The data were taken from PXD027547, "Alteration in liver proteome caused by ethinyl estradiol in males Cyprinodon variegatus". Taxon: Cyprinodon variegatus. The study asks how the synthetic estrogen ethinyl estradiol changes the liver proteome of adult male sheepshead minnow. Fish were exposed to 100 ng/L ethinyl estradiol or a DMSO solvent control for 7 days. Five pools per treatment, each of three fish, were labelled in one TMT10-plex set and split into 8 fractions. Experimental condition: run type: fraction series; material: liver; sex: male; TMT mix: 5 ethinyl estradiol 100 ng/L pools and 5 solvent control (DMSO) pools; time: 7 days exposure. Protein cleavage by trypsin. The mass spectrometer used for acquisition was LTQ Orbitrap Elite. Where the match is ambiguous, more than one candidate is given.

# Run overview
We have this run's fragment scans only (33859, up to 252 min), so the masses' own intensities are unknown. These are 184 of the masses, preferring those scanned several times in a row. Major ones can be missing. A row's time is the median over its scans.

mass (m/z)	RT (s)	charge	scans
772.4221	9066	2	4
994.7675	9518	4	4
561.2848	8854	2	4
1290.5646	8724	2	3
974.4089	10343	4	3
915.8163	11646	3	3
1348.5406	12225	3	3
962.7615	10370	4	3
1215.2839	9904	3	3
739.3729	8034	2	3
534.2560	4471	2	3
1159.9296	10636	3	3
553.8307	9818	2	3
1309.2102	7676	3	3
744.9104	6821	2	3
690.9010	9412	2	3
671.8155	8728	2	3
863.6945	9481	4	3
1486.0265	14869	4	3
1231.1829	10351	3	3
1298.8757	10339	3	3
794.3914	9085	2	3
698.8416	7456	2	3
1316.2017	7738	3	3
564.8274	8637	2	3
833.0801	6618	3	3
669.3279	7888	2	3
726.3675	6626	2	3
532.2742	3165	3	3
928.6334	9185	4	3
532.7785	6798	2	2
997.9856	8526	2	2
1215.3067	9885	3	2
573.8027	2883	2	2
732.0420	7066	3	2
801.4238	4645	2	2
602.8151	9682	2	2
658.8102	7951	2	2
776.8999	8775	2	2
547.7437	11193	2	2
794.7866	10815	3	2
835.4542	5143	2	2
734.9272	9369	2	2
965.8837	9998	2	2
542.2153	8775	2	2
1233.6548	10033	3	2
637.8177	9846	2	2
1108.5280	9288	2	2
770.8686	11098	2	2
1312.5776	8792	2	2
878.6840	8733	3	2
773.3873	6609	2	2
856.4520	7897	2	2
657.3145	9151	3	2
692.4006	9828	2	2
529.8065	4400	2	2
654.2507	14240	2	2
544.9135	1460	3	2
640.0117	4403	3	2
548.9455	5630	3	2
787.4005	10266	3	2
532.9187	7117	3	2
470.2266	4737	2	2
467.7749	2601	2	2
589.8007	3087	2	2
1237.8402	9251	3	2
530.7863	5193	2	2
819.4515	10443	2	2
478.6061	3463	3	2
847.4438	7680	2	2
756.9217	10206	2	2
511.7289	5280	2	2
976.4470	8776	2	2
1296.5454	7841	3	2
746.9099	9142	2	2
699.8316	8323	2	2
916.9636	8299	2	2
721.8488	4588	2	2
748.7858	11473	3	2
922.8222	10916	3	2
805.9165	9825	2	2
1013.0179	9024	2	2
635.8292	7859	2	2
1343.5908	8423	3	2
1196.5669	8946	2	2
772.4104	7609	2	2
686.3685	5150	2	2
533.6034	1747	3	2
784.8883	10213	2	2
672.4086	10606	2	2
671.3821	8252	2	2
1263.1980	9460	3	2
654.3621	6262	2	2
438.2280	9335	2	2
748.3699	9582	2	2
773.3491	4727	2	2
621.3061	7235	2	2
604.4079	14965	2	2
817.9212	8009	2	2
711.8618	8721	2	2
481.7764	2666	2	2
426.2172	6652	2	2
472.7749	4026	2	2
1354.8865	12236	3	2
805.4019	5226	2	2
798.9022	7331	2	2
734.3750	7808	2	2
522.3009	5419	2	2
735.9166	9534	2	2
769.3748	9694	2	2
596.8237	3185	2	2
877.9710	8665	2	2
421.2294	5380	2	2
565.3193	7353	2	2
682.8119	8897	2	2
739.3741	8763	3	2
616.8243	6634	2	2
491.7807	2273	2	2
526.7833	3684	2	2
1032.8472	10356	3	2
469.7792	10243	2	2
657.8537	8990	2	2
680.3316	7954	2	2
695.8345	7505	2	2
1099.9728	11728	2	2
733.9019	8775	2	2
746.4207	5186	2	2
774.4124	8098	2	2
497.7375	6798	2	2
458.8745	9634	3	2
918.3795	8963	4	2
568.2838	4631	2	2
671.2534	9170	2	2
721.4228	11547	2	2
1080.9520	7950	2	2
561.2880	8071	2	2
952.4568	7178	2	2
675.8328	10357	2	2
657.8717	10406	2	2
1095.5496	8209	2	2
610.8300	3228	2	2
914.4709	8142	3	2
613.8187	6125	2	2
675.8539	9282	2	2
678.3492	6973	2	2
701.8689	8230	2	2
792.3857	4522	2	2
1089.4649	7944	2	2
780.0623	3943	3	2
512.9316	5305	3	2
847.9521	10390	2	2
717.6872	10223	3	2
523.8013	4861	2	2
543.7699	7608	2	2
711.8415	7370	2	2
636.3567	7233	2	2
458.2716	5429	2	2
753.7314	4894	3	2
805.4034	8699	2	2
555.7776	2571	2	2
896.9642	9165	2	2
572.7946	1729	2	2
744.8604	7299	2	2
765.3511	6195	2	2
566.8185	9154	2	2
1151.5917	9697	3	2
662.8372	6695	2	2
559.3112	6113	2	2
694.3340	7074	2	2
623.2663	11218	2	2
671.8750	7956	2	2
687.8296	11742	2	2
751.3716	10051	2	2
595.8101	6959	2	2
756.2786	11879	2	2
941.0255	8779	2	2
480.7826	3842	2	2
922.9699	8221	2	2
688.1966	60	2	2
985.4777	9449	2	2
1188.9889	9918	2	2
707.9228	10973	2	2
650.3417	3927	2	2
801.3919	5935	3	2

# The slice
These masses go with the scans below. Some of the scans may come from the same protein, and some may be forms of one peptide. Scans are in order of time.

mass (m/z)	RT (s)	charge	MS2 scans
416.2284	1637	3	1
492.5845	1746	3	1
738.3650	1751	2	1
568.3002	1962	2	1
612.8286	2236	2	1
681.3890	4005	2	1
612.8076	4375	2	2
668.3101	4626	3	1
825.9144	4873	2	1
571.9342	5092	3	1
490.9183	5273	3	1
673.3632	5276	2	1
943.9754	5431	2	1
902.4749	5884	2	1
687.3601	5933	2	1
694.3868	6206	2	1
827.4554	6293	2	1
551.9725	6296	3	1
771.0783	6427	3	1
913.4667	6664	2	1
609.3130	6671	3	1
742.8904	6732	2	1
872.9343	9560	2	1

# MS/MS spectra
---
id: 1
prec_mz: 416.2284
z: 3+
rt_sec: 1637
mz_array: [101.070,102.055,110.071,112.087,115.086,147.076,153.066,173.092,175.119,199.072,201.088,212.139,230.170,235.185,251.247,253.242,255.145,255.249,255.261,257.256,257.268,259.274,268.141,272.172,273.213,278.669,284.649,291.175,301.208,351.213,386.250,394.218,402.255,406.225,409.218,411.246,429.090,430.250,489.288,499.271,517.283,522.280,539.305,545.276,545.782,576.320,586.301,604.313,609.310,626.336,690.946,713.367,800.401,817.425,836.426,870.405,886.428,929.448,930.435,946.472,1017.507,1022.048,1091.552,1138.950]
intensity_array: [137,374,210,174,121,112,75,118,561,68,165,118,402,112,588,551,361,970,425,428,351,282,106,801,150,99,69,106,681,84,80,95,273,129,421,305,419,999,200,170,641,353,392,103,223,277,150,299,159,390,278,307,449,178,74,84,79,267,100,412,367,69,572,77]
Possible identities: {"[+229.1629]-AESSSQRPR": "high"}
From: Nucleolar protein interacting with the FHA domain of MKI67 (A0A3Q2GNA2)
Explained peaks: 430.250 b2 | 272.172 y2 | 301.208 b1 | 517.283 b3 | 175.119 y1 | 800.401 y7-NH3 | 409.218 y7²⁺ | 946.472 y8 | 230.170 cleaved tag | 539.305 y4-NH3 | 626.336 y5-NH3 | 102.055 imm E | 255.145 y2-NH3 | 713.367 y6-NH3 | 411.246 y3-NH3 | 604.313 b4 | 576.320 a4 | 402.255 a2 | 929.448 y8-NH3 | 489.288 a3 | 817.425 y7 | 112.087 imm R-NH3 | 499.271 b3-H2O | 586.301 b4-H2O | 273.213 a1 | 101.070 imm Q | 278.669 y4²⁺

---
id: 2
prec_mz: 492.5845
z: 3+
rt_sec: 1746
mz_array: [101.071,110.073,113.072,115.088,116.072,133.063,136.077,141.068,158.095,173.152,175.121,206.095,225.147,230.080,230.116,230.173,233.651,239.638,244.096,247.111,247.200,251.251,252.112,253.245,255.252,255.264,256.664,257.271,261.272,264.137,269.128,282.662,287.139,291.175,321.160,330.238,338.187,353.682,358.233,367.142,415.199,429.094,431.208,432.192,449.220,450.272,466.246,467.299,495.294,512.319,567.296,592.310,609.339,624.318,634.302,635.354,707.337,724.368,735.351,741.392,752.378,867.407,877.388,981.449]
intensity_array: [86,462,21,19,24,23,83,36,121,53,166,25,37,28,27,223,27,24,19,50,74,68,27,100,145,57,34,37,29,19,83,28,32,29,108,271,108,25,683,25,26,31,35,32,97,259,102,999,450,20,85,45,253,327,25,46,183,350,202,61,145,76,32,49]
Possible identities: {"[+229.1629]-QHNDQGTQYR": "fairly high"}
From: Mitochondrial peptide methionine sulfoxide reductase (A0A3Q2FXK9)
Explained peaks: 467.299 a2 | 358.233 b1 | 110.073 imm H | 495.294 b2 | 724.368 b4 | 624.318 y5 | 330.238 a1 | 609.339 b3 | 230.173 cleaved tag | 735.351 y6-NH3 | 707.337 b4-NH3 | 175.121 y1 | 752.378 y6 | 158.095 y1-NH3 | 321.160 y2-NH3 | 338.187 y2 | 466.246 y3 | 449.220 y3-NH3 | 101.071 imm Q | 567.296 y4 | 269.128 internal QGT-H2O | 136.077 imm Y | 867.407 y7 | 981.449 y8 | 592.310 b3-NH3 | 287.139 internal QGT | 230.080 internal ND | 230.116 internal TQ | 252.112 internal HN | 415.199 internal QGTQ | 353.682 b4-H2O²⁺ | 367.142 internal HND | 239.638 b2-NH3²⁺ | 244.096 internal DQ

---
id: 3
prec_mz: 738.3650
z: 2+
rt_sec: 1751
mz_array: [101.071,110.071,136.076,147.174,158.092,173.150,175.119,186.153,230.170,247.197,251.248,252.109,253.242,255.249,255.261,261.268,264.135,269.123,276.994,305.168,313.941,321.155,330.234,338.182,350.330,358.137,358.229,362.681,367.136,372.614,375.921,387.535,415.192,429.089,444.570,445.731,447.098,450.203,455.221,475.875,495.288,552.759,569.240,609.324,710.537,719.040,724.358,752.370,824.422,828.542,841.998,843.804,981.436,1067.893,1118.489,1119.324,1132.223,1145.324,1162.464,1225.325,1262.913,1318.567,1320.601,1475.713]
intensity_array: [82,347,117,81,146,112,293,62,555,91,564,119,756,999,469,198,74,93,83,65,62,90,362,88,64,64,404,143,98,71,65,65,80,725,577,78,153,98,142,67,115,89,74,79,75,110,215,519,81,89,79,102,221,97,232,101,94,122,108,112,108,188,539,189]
The same neutral mass as scan 2, in a different charge state and at about the same time. Recurring here: that scan's b1, b2, b4, y1, y2, y6 and y8.
Possible identities: {"[+229.1629]-QHNDQGTQYR": "high"}
From: Mitochondrial peptide methionine sulfoxide reductase (A0A3Q2FXK9)
Explained peaks: 230.170 cleaved tag | 752.370 y6 | 358.229 b1 | 330.234 a1 | 110.071 imm H | 175.119 y1 | 1118.489 y9 | 981.436 y8 | 724.358 b4 | 1475.713 precursor | 158.092 y1-NH3 | 455.221 b6²⁺ | 136.076 imm Y | 495.288 b2 | 367.136 internal HND | 321.155 y2-NH3 | 338.182 y2 | 101.071 imm Q | 415.192 internal QGTQ | 609.324 b3 | 358.137 internal NDQ

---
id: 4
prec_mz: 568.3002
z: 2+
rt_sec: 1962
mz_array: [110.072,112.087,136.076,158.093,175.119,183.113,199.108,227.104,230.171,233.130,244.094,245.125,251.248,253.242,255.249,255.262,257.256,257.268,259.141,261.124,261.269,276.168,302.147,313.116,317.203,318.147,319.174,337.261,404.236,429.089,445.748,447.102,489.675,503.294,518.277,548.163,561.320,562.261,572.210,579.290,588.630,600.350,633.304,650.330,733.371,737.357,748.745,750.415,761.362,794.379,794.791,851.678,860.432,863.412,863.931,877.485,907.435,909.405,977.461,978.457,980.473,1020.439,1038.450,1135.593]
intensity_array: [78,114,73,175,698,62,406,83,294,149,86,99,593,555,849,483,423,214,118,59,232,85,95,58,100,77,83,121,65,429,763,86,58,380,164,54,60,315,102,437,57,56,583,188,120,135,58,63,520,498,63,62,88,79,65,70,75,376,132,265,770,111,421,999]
Possible identities: {"[+229.1629]-SSNDQVTR": "fairly high"}
From: Nucleoprotein TPR (A0A3Q2D7V1)
Explained peaks: 1135.593 precursor | 175.119 y1 | 633.304 b4 | 761.362 b5 | 503.294 y4 | 230.171 cleaved tag | 158.093 y1-NH3 | 518.277 b3 | 733.371 a5 | 259.141 y2-NH3 | 112.087 imm R-NH3 | 317.203 b1 | 860.432 b6 | 276.168 y2 | 404.236 b2

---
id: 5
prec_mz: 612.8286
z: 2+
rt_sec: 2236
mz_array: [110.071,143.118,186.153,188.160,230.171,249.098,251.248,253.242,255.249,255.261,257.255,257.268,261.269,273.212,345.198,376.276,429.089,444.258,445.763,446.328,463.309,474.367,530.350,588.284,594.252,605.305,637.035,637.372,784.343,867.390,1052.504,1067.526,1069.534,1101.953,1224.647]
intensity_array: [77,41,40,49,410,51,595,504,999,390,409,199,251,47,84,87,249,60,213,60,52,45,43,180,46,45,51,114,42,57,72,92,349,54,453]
Possible identities: {"[+229.1629]-DQDSSSK[+229.1629]": "low"}
From: Protein kinase AMP-activated non-catalytic subunit beta 2 (A0A3Q2CGA3), if the peptide is right
Explained peaks: 1224.647 precursor | 230.171 cleaved tag | 588.284 b3 | 637.372 y4 | 376.276 y1 | 345.198 b1 | 463.309 y2

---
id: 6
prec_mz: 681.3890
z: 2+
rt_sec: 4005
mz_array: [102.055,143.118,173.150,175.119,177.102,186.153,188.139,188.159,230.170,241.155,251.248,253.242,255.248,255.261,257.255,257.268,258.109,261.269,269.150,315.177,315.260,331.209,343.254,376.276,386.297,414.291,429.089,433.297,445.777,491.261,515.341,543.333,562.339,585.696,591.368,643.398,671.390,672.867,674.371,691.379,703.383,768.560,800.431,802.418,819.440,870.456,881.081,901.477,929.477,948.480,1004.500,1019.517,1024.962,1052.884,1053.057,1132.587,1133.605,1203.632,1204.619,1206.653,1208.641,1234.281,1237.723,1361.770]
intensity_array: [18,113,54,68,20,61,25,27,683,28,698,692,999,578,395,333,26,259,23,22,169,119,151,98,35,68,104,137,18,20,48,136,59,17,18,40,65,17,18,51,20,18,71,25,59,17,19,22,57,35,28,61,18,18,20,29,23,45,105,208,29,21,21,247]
Possible identities: {"[+229.1629]-LAEQEEGK[+229.1629]": "high"}
From: Solute carrier family 35 member E3 (A0A3Q2CI60)
Explained peaks: 230.170 cleaved tag | 1361.770 precursor | 315.260 a1 | 343.254 b1 | 433.297 y2 | 543.333 b3 | 376.276 y1 | 800.431 b5 | 414.291 b2 | 671.390 b4 | 1019.517 y7 | 562.339 y3 | 819.440 y5 | 929.477 b6 | 691.379 y4 | 515.341 a3 | 643.398 a4 | 948.480 y6 | 386.297 a2 | 802.418 y5-NH3 | 901.477 a6 | 102.055 imm E | 672.867 precursor-NH3²⁺

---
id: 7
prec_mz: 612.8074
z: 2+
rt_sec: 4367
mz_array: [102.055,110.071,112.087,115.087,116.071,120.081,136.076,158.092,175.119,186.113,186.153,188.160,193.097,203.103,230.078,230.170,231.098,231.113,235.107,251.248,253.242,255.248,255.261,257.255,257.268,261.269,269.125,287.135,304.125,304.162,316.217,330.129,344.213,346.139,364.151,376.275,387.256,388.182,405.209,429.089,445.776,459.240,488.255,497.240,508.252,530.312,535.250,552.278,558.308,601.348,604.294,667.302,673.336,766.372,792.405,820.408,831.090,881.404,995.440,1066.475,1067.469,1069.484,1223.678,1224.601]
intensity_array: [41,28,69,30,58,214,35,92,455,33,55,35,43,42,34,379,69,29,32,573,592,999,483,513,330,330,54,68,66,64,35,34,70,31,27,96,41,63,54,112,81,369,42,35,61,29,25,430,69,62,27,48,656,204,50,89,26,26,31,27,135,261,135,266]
Possible identities: {"[+229.1629]-NDVDFTER": "high"}
From: Tyrosine aminotransferase (A0A3Q2DFZ2)
Explained peaks: 673.336 b4 | 175.119 y1 | 552.278 y4 | 230.170 cleaved tag | 459.240 b2 | 1224.601 precursor | 120.081 imm F | 766.372 y6 | 158.092 y1-NH3 | 820.408 b5 | 344.213 b1 | 558.308 b3 | 112.087 imm R-NH3 | 287.135 y2-NH3 | 304.162 y2 | 388.182 y3-NH3 | 405.209 y3 | 792.405 a5 | 667.302 y5 | 102.055 imm E | 316.217 a1 | 330.129 internal DVD | 346.139 internal DFT-H2O | 530.312 a3 | 604.294 precursor-NH3²⁺ | 364.151 internal DFT | 881.404 y7 | 535.250 y4-NH3

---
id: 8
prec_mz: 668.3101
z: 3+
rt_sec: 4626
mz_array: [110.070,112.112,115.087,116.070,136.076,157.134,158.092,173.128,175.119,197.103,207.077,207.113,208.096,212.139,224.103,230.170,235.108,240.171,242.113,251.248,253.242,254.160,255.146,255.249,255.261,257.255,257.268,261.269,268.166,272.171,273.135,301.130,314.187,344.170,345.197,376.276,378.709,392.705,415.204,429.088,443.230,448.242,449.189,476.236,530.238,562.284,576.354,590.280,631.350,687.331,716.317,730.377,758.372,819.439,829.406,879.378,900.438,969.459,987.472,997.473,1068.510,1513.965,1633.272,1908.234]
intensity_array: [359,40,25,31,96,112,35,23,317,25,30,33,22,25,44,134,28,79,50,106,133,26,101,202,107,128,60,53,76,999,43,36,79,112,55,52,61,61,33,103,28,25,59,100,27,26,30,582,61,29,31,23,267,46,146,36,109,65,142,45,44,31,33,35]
Possible identities: {"[+229.1629]-DMNPAAASHYAEEDPR": "high"}
From: Serine/arginine-rich splicing factor 10 (A0A3Q2DBI7)
Explained peaks: 272.171 y2 | 590.280 b3 | 110.070 imm H | 175.119 y1 | 758.372 b5 | 829.406 b6 | 987.472 b8 | 230.170 cleaved tag | 900.438 b7 | 255.146 y2-NH3 | 476.236 b2 | 136.076 imm Y | 969.459 b8-H2O | 345.197 b1 | 273.135 internal HY-CO | 879.378 y7 | 301.130 internal HY | 158.092 y1-NH3 | 207.113 internal YA-CO | 716.317 y6 | 687.331 b4 | 235.108 internal YA | 254.160 y2-H2O | 562.284 a3 | 448.242 a2 | 730.377 a5

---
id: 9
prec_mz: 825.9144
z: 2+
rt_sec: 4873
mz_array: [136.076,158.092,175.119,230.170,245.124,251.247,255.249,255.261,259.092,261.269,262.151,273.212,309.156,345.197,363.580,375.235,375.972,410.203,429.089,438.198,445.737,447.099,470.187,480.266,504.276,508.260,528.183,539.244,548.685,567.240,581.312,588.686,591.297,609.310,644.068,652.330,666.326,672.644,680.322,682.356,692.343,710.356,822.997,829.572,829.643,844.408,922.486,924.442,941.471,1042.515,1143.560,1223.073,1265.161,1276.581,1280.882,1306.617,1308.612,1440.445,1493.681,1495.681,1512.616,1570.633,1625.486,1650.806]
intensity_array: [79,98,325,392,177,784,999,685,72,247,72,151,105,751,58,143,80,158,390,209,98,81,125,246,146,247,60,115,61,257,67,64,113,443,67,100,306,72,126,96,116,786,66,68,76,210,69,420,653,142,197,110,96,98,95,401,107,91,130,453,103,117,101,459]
Possible identities: {"[+229.1629]-DYTTPPNEELSR": "high"}
From: Translation initiation factor eIF2B subunit delta (A0A3Q2EL10)
Explained peaks: 710.356 b4 | 345.197 b1 | 941.471 y8 | 1650.806 precursor | 609.310 b3 | 924.442 y8-NH3 | 1306.617 y11 | 230.170 cleaved tag | 175.119 y1 | 567.240 internal PPNEE | 508.260 b2 | 480.266 a2 | 844.408 y7 | 438.198 internal PPNE | 1143.560 y10 | 245.124 y2-NH3 | 410.203 internal TPPN | 504.276 y4 | 375.235 y3 | 1042.515 y9 | 680.322 internal PPNEEL | 470.187 internal PNEE | 692.343 b4-H2O | 591.297 b3-H2O | 309.156 internal PPN | 158.092 y1-NH3 | 1276.581 b9 | 682.356 a4 | 136.076 imm Y | 259.092 internal EE | 262.151 y2 | 581.312 a3

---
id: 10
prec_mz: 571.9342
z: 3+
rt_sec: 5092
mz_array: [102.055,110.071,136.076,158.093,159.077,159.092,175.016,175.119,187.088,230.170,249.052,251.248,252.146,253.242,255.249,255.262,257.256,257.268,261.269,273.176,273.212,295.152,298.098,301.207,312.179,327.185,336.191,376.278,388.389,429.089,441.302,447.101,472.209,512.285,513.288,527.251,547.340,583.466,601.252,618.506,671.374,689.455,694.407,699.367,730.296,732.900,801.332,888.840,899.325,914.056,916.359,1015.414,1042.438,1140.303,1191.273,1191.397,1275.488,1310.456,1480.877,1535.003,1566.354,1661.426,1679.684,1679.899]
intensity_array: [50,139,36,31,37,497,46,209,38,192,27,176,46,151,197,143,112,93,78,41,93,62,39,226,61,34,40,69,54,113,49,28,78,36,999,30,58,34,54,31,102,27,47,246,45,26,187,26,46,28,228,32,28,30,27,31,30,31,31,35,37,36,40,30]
Possible identities: {"[+229.1629]-APDWVDAEEC[+57.0215]HR": "high"}
From: Hepatocyte growth factor-regulated tyrosine kinase substrate (A0A3Q2CNW9)
Explained peaks: 513.288 b3 | 159.092 imm W | 699.367 b4 | 916.359 y7 | 301.207 b1 | 175.119 y1 | 230.170 cleaved tag | 801.332 y6 | 110.071 imm H | 671.374 a4 | 273.212 a1 | 472.209 y3 | 295.152 y2-NH3 | 312.179 y2 | 601.252 y4 | 102.055 imm E | 899.325 y7-NH3 | 730.296 y5 | 298.098 internal C[+57.0215]H | 158.093 y1-NH3

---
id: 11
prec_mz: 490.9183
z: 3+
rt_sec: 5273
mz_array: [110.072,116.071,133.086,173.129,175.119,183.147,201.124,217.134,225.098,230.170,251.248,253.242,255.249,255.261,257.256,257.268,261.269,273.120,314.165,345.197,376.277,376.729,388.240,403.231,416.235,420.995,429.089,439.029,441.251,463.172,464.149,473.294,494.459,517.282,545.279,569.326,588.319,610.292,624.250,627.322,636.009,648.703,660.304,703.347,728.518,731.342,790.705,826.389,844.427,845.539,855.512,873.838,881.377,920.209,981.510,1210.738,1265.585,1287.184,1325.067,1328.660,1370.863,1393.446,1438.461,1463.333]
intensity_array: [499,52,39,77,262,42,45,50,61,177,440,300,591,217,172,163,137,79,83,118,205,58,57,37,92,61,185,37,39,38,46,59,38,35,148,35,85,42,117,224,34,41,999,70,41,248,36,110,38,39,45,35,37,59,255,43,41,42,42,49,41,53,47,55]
Possible identities: {"[+229.1629]-DAEDALHSLDR": "high"}
From: Serine/arginine-rich splicing factor 10 (A0A3Q2DBI7)
Explained peaks: 660.304 b4 | 110.072 imm H | 175.119 y1 | 731.342 b5 | 627.322 y5 | 230.170 cleaved tag | 545.279 b3 | 345.197 b1 | 416.235 b2 | 314.165 y5²⁺ | 273.120 y2-NH3 | 703.347 a5 | 388.240 a2 | 610.292 y5-NH3 | 844.427 b6 | 403.231 y3 | 517.282 a3

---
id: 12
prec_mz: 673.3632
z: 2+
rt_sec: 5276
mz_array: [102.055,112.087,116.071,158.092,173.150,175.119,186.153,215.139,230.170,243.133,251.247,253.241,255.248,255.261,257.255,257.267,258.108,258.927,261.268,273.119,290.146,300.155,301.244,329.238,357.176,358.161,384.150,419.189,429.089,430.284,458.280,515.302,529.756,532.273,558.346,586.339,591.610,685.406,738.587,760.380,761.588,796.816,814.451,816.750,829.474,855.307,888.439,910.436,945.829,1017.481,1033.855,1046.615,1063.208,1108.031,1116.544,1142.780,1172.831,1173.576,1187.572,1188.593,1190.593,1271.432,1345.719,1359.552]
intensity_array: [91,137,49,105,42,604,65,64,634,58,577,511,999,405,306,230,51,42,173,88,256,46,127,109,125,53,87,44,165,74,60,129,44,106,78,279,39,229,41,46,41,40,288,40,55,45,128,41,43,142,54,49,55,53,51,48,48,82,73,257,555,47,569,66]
Possible identities: {"[+229.1629]-VEGAVELEDR": "high"}
From: Prolyl endopeptidase (A0A3Q2C866)
Explained peaks: 230.170 cleaved tag | 175.119 y1 | 1345.719 precursor | 814.451 b6 | 586.339 b4 | 290.146 y2 | 685.406 b5 | 1017.481 y9 | 112.087 imm R-NH3 | 515.302 b3 | 888.439 y8 | 301.244 a1 | 357.176 internal EGAV | 329.238 b1 | 532.273 y4 | 158.092 y1-NH3 | 102.055 imm E | 273.119 y2-NH3 | 558.346 a4 | 430.284 a2 | 458.280 b2 | 358.161 internal LED | 258.108 internal EGA | 760.380 y6 | 300.155 internal AVE | 419.189 y3

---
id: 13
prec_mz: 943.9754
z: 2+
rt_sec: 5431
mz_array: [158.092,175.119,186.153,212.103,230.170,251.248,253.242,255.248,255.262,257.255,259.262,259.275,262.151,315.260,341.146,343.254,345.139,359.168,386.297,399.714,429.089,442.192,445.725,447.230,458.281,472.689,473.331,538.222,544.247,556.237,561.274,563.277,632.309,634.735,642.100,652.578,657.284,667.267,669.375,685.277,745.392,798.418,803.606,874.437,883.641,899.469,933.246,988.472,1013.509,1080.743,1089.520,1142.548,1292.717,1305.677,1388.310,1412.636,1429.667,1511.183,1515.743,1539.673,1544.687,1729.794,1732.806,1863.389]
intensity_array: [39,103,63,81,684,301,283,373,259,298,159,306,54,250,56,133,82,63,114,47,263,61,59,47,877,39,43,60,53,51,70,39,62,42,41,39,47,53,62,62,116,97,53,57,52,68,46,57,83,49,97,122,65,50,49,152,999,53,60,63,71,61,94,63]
Possible identities: {"[+229.1629]-LDPNETNEIANANSR": "high"}
From: Ribosomal protein L19 (A0A3Q2CX75)
Explained peaks: 1429.667 y13 | 458.281 b2 | 230.170 cleaved tag | 315.260 a1 | 1412.636 y13-NH3 | 343.254 b1 | 1142.548 b8 | 745.392 y7 | 175.119 y1 | 1089.520 y10 | 798.418 b5 | 1013.509 b7 | 345.139 internal NET | 212.103 internal PN | 1544.687 y14 | 561.274 y5 | 899.469 b6 | 359.168 y3-NH3 | 685.277 internal PNETNE | 669.375 b4 | 632.309 y6 | 442.192 internal PNET | 874.437 y8 | 988.472 y9 | 341.146 internal PNE | 262.151 y2 | 544.247 y5-NH3 | 556.237 internal PNETN | 447.230 y4 | 158.092 y1-NH3

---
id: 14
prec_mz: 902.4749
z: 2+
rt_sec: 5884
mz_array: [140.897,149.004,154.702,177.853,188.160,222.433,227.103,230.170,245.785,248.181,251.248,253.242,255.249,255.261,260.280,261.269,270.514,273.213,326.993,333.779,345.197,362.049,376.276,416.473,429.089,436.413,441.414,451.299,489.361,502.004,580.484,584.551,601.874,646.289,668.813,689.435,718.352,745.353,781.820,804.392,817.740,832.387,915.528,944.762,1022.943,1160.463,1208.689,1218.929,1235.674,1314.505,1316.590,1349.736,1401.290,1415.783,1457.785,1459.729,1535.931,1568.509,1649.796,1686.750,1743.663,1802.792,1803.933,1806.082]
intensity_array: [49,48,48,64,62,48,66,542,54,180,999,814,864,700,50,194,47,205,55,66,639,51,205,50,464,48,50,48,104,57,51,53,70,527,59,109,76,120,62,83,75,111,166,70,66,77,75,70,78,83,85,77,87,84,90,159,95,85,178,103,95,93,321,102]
Possible identities: {"[+229.1629]-N[+0.9840]GEDVSGPEAELK[+229.1629]": "high"}
From: Glutathione S-transferase omega (A0A3Q2DAH8)
Explained peaks: 345.197 b1 | 230.170 cleaved tag | 646.289 b4 | 1803.933 precursor | 376.276 y1 | 915.528 y6 | 1459.729 y12 | 745.353 b5 | 832.387 b6 | 689.435 y4 | 489.361 y2 | 804.392 a6

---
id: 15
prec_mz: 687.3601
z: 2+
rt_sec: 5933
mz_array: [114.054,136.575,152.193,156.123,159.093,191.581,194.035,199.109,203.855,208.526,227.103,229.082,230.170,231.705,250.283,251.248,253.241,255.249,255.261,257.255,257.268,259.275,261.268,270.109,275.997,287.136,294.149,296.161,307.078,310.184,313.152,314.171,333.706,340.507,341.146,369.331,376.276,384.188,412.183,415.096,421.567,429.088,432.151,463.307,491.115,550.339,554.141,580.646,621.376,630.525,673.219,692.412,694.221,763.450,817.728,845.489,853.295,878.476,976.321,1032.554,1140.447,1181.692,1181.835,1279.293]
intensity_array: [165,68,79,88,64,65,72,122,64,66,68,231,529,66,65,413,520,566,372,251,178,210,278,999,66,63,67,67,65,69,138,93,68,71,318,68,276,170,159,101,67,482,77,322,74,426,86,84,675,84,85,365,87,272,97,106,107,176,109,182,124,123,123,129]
Possible identities: {"[+42.0106]-ADLPGDAAASSK[+229.1629]": "high"}
From: tRNA (uracil(54)-C(5))-methyltransferase (A0A3Q2CNT9)
Explained peaks: 270.109 internal PGD | 621.376 y4 | 230.170 cleaved tag | 550.339 y3 | 692.412 y5 | 463.307 y2 | 341.146 internal PGDA | 376.276 y1 | 763.450 y6 | 229.082 b2 | 1032.554 y9 | 878.476 y7 | 114.054 b1 | 412.183 internal PGDAA | 314.171 a3

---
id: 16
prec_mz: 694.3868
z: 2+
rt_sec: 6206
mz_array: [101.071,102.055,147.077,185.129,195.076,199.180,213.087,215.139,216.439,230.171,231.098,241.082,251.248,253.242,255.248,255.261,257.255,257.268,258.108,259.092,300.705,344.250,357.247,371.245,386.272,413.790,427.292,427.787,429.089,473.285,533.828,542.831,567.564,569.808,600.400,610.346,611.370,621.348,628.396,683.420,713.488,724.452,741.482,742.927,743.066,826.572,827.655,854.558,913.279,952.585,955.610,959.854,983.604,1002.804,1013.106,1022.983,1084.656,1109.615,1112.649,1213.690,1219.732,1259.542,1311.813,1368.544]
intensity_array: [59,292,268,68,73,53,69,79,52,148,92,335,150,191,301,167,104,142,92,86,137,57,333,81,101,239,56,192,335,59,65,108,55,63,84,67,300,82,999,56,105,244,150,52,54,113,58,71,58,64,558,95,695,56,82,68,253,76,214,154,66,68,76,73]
Possible identities: {"[+229.1629]-RLEILEEEQ": "high"}
From: Ubiquitin carboxyl-terminal hydrolase (A0A3Q2G4A6)
Explained peaks: 628.396 b3 | 983.604 b6 | 955.610 a6 | 611.370 b3-NH3 | 102.055 imm E | 147.077 y1 | 1084.656 a7 | 724.452 b4-NH3 | 1112.649 b7 | 427.787 b5²⁺ | 741.482 b4 | 230.171 cleaved tag | 826.572 a5 | 713.488 a4 | 386.272 b1 | 258.108 y2-H2O | 259.092 y2-NH3 | 600.400 a3 | 621.348 b8²⁺ | 371.245 b4²⁺ | 854.558 b5 | 101.071 imm Q

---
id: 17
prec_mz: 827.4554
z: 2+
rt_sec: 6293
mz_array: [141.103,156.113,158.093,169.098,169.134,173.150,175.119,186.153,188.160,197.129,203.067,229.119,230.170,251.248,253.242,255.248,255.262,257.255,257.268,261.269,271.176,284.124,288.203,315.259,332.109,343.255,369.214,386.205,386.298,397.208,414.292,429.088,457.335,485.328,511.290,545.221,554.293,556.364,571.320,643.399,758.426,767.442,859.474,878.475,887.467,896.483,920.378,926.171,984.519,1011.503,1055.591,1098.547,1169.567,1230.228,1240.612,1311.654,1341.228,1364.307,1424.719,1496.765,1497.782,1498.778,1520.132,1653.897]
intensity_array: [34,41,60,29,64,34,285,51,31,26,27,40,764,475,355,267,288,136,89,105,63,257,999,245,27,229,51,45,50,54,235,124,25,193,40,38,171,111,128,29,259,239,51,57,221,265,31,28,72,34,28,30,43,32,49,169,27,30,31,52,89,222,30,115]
Possible identities: {"[+229.1629]-IAAASDEPVPADLR": "high"}
From: long-chain-fatty-acid--CoA ligase (A0A3Q2E6S1)
Explained peaks: 288.203 y2 | 230.170 cleaved tag | 175.119 y1 | 896.483 y8 | 758.426 b6 | 284.124 internal PAD | 315.259 a1 | 767.442 y7 | 414.292 b2 | 343.255 b1 | 887.467 b7 | 485.328 b3 | 554.293 y5-NH3 | 1311.654 y13 | 571.320 y5 | 1653.897 precursor | 556.364 b4 | 984.519 b8 | 169.134 internal PV-CO | 271.176 y2-NH3 | 158.093 y1-NH3 | 878.475 y8-H2O | 397.208 internal PADL | 859.474 a7 | 386.298 a2 | 1240.612 y12 | 386.205 y3-NH3 | 229.119 internal DL | 141.103 internal PA-CO | 1011.503 y9 | 1098.547 y10 | 643.399 b5 | 169.098 internal PA | 332.109 internal SDE | 203.067 internal SD | 197.129 internal PV | 457.335 a3

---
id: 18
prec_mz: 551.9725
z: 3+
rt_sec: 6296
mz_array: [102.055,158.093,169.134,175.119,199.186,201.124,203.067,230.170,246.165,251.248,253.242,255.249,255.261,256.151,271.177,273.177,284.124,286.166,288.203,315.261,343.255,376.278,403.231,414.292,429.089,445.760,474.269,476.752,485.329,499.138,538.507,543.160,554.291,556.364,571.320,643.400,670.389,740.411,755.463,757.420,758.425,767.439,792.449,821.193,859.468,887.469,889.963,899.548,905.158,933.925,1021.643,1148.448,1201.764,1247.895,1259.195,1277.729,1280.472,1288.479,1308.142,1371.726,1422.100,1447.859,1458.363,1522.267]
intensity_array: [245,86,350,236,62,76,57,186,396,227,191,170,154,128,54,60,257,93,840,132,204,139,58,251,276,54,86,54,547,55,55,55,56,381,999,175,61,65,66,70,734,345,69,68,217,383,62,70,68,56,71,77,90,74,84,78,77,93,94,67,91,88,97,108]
The same neutral mass as scan 17, at another charge and at about the same time. Shared peaks include scan 17's b4, b5, b6, b7, y1, y2, y5 and y7.
Possible identities: {"[+229.1629]-IAAASDEPVPADLR": "high"}
From: long-chain-fatty-acid--CoA ligase (A0A3Q2E6S1)
Explained peaks: 571.320 y5 | 288.203 y2 | 758.425 b6 | 485.329 b3 | 887.469 b7 | 556.364 b4 | 767.439 y7 | 284.124 internal PAD | 414.292 b2 | 102.055 imm E | 175.119 y1 | 859.468 a7 | 343.255 b1 | 230.170 cleaved tag | 643.400 b5 | 315.261 a1 | 286.166 y5²⁺ | 474.269 y4 | 158.093 y1-NH3 | 740.411 b6-H2O | 670.389 y6 | 403.231 y3 | 203.067 internal SD | 554.291 y5-NH3 | 271.177 y2-NH3

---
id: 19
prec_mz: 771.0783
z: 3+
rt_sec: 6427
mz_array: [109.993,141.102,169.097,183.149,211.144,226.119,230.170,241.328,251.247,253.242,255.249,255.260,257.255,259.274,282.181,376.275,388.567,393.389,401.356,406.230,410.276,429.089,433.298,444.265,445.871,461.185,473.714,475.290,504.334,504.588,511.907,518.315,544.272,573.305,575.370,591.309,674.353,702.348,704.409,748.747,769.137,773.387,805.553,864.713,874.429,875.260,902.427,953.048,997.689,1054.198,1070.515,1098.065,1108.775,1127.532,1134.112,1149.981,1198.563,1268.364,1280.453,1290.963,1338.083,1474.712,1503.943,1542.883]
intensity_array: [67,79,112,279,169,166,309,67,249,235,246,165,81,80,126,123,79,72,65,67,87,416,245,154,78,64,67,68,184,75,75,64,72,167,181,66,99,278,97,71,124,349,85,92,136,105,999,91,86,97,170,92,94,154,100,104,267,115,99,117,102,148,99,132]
Possible identities: {"[+229.1629]-VDEEAEPAGAPLAQEAAGK[+229.1629]": "high"}
From: tRNA (cytosine(34)-C(5))-methyltransferase (A0A3Q2DII7)
Explained peaks: 902.427 b6 | 773.387 b5 | 230.170 cleaved tag | 702.348 b4 | 1198.563 b10 | 433.298 y2 | 504.334 y3 | 575.370 y4 | 1070.515 b8 | 573.305 b3 | 226.119 internal PAG | 444.265 b2 | 1127.532 b9 | 874.429 a6 | 282.181 internal APL | 376.275 y1 | 674.353 a4 | 704.409 y5

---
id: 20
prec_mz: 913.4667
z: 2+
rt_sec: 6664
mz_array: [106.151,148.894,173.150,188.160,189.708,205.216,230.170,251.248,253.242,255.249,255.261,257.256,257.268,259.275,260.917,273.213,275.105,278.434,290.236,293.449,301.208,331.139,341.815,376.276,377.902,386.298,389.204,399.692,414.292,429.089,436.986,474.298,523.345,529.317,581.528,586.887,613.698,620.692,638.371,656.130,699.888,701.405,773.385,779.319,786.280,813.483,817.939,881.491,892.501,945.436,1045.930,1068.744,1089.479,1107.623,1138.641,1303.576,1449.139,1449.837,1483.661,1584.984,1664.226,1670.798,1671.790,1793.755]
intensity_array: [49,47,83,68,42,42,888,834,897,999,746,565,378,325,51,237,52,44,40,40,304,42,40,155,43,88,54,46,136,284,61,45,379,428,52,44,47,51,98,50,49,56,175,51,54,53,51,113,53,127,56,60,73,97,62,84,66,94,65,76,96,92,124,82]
Possible identities: {"[+229.1629]-ALDEDGDGSVDFK[+229.1629]": "high"}
From: Protein S100 (A0A3Q2DJY3)
Explained peaks: 230.170 cleaved tag | 529.317 b3 | 523.345 y2 | 301.208 b1 | 273.213 a1 | 773.385 b5 | 376.276 y1 | 414.292 b2 | 945.436 b7 | 881.491 y6 | 638.371 y3 | 386.298 a2 | 1303.576 b11 | 1089.479 b9

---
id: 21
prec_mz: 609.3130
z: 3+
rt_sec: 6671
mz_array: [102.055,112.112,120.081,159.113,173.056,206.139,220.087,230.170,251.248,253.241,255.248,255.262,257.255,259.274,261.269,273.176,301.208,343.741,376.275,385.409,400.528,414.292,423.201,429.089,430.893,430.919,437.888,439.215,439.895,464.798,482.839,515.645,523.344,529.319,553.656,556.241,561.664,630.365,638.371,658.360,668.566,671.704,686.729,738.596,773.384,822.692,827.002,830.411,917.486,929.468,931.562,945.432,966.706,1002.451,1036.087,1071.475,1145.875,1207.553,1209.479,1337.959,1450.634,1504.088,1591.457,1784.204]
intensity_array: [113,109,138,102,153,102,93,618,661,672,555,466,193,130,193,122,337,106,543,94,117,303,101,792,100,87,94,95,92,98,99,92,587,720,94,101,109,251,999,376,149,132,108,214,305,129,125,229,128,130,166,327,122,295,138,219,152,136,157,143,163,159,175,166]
The same neutral mass as scan 20, at another charge and at about the same time. Recurring here: that scan's b1, b2, b3, b5, b7, y1, y2 and y3.
Possible identities: {"[+229.1629]-ALDEDGDGSVDFK[+229.1629]": "high"}
From: Protein S100 (A0A3Q2DJY3)
Explained peaks: 638.371 y3 | 529.319 b3 | 230.170 cleaved tag | 523.344 y2 | 376.275 y1 | 658.360 b4 | 301.208 b1 | 945.432 b7 | 773.384 b5 | 414.292 b2 | 1002.451 b8 | 630.365 a4 | 830.411 b6 | 1071.475 b9-H2O | 1450.634 b12 | 120.081 imm F | 102.055 imm E

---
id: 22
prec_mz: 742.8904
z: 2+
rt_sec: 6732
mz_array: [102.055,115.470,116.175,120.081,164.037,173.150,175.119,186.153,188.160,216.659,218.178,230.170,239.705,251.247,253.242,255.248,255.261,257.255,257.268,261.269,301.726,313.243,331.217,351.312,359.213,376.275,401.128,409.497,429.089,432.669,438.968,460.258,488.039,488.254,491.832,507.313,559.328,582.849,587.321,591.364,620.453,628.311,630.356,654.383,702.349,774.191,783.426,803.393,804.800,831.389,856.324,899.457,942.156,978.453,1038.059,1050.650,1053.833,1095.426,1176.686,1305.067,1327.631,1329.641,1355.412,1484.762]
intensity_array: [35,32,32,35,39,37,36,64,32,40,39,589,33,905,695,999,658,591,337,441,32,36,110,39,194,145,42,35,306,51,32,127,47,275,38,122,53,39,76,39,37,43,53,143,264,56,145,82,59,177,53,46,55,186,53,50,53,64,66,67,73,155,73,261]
Possible identities: {"[+229.1629]-EEVDEFMK[+229.1629]": "high"}
From: Protein S100 (A0A3Q2DJY3)
Explained peaks: 230.170 cleaved tag | 488.254 b2 | 702.349 b4 | 1484.762 precursor | 359.213 b1 | 978.453 b6 | 831.389 b5 | 783.426 y4 | 376.275 y1 | 654.383 y3 | 460.258 a2 | 507.313 y2 | 331.217 a1 | 803.393 a5 | 587.321 b3 | 559.328 a3 | 102.055 imm E | 120.081 imm F

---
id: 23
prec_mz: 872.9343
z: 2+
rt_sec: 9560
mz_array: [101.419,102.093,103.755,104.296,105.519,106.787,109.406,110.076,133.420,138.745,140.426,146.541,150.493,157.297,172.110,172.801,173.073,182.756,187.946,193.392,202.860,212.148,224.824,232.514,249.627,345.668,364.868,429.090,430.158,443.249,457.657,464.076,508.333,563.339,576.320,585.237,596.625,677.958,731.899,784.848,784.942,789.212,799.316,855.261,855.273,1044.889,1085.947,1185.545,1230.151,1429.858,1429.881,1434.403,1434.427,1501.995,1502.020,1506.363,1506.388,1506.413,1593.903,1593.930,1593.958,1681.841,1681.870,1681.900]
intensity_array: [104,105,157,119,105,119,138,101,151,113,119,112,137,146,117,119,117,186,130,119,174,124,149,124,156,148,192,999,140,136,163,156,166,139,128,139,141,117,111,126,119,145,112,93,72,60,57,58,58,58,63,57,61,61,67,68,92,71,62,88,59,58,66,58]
Possible identities: unknown

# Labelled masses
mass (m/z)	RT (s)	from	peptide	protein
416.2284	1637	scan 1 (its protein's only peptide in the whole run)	[+229.1629]-AESSSQRPR	Nucleolar protein interacting with the FHA domain of MKI67 (A0A3Q2GNA2) (rests on one peptide)
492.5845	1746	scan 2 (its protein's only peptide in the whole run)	[+229.1629]-QHNDQGTQYR	Mitochondrial peptide methionine sulfoxide reductase (A0A3Q2FXK9) (rests on one peptide)
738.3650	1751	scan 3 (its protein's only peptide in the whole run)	[+229.1629]-QHNDQGTQYR	Mitochondrial peptide methionine sulfoxide reductase (A0A3Q2FXK9) (rests on one peptide)
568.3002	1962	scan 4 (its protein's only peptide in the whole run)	[+229.1629]-SSNDQVTR	Nucleoprotein TPR (A0A3Q2D7V1) (rests on one peptide)
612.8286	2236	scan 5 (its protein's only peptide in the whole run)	[+229.1629]-DQDSSSK[+229.1629] (only a guess)	Protein kinase AMP-activated non-catalytic subunit beta 2 (A0A3Q2CGA3), if the peptide is right (rests on one peptide)
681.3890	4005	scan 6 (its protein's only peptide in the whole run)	[+229.1629]-LAEQEEGK[+229.1629]	Solute carrier family 35 member E3 (A0A3Q2CI60) (rests on one peptide)
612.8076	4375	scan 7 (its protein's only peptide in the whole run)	[+229.1629]-NDVDFTER	Tyrosine aminotransferase (A0A3Q2DFZ2) (rests on one peptide)
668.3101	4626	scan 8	[+229.1629]-DMNPAAASHYAEEDPR	Serine/arginine-rich splicing factor 10 (A0A3Q2DBI7)
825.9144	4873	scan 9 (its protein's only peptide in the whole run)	[+229.1629]-DYTTPPNEELSR	Translation initiation factor eIF2B subunit delta (A0A3Q2EL10) (rests on one peptide)
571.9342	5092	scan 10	[+229.1629]-APDWVDAEEC[+57.0215]HR	Hepatocyte growth factor-regulated tyrosine kinase substrate (A0A3Q2CNW9)
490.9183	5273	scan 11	[+229.1629]-DAEDALHSLDR	Serine/arginine-rich splicing factor 10 (A0A3Q2DBI7)
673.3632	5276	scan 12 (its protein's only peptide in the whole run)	[+229.1629]-VEGAVELEDR	Prolyl endopeptidase (A0A3Q2C866) (rests on one peptide)
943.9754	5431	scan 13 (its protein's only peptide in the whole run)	[+229.1629]-LDPNETNEIANANSR	Ribosomal protein L19 (A0A3Q2CX75) (rests on one peptide)
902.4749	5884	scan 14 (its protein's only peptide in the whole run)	[+229.1629]-N[+0.9840]GEDVSGPEAELK[+229.1629]	Glutathione S-transferase omega (A0A3Q2DAH8) (rests on one peptide)
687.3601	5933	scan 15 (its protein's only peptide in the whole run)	[+42.0106]-ADLPGDAAASSK[+229.1629]	tRNA (uracil(54)-C(5))-methyltransferase (A0A3Q2CNT9) (rests on one peptide)
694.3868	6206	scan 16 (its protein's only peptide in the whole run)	[+229.1629]-RLEILEEEQ	Ubiquitin carboxyl-terminal hydrolase (A0A3Q2G4A6) (rests on one peptide)
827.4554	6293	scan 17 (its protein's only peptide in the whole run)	[+229.1629]-IAAASDEPVPADLR	long-chain-fatty-acid--CoA ligase (A0A3Q2E6S1) (rests on one peptide)
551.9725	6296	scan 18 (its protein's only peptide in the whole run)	[+229.1629]-IAAASDEPVPADLR	long-chain-fatty-acid--CoA ligase (A0A3Q2E6S1) (rests on one peptide)
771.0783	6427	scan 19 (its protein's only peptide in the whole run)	[+229.1629]-VDEEAEPAGAPLAQEAAGK[+229.1629]	tRNA (cytosine(34)-C(5))-methyltransferase (A0A3Q2DII7) (rests on one peptide)
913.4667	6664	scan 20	[+229.1629]-ALDEDGDGSVDFK[+229.1629]	Protein S100 (A0A3Q2DJY3)
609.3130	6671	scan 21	[+229.1629]-ALDEDGDGSVDFK[+229.1629]	Protein S100 (A0A3Q2DJY3)
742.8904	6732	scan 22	[+229.1629]-EEVDEFMK[+229.1629]	Protein S100 (A0A3Q2DJY3)
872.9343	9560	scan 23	no label	-

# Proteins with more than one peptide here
- Scans 8 and 11: 2 peptides of Serine/arginine-rich splicing factor 10 (A0A3Q2DBI7). These scans cover residues 59-69 and 185-200 of its 227 residues.
- Scans 20, 21 and 22: 2 peptides of Protein S100 (A0A3Q2DJY3). These scans cover residues 49-69 of its 86 residues.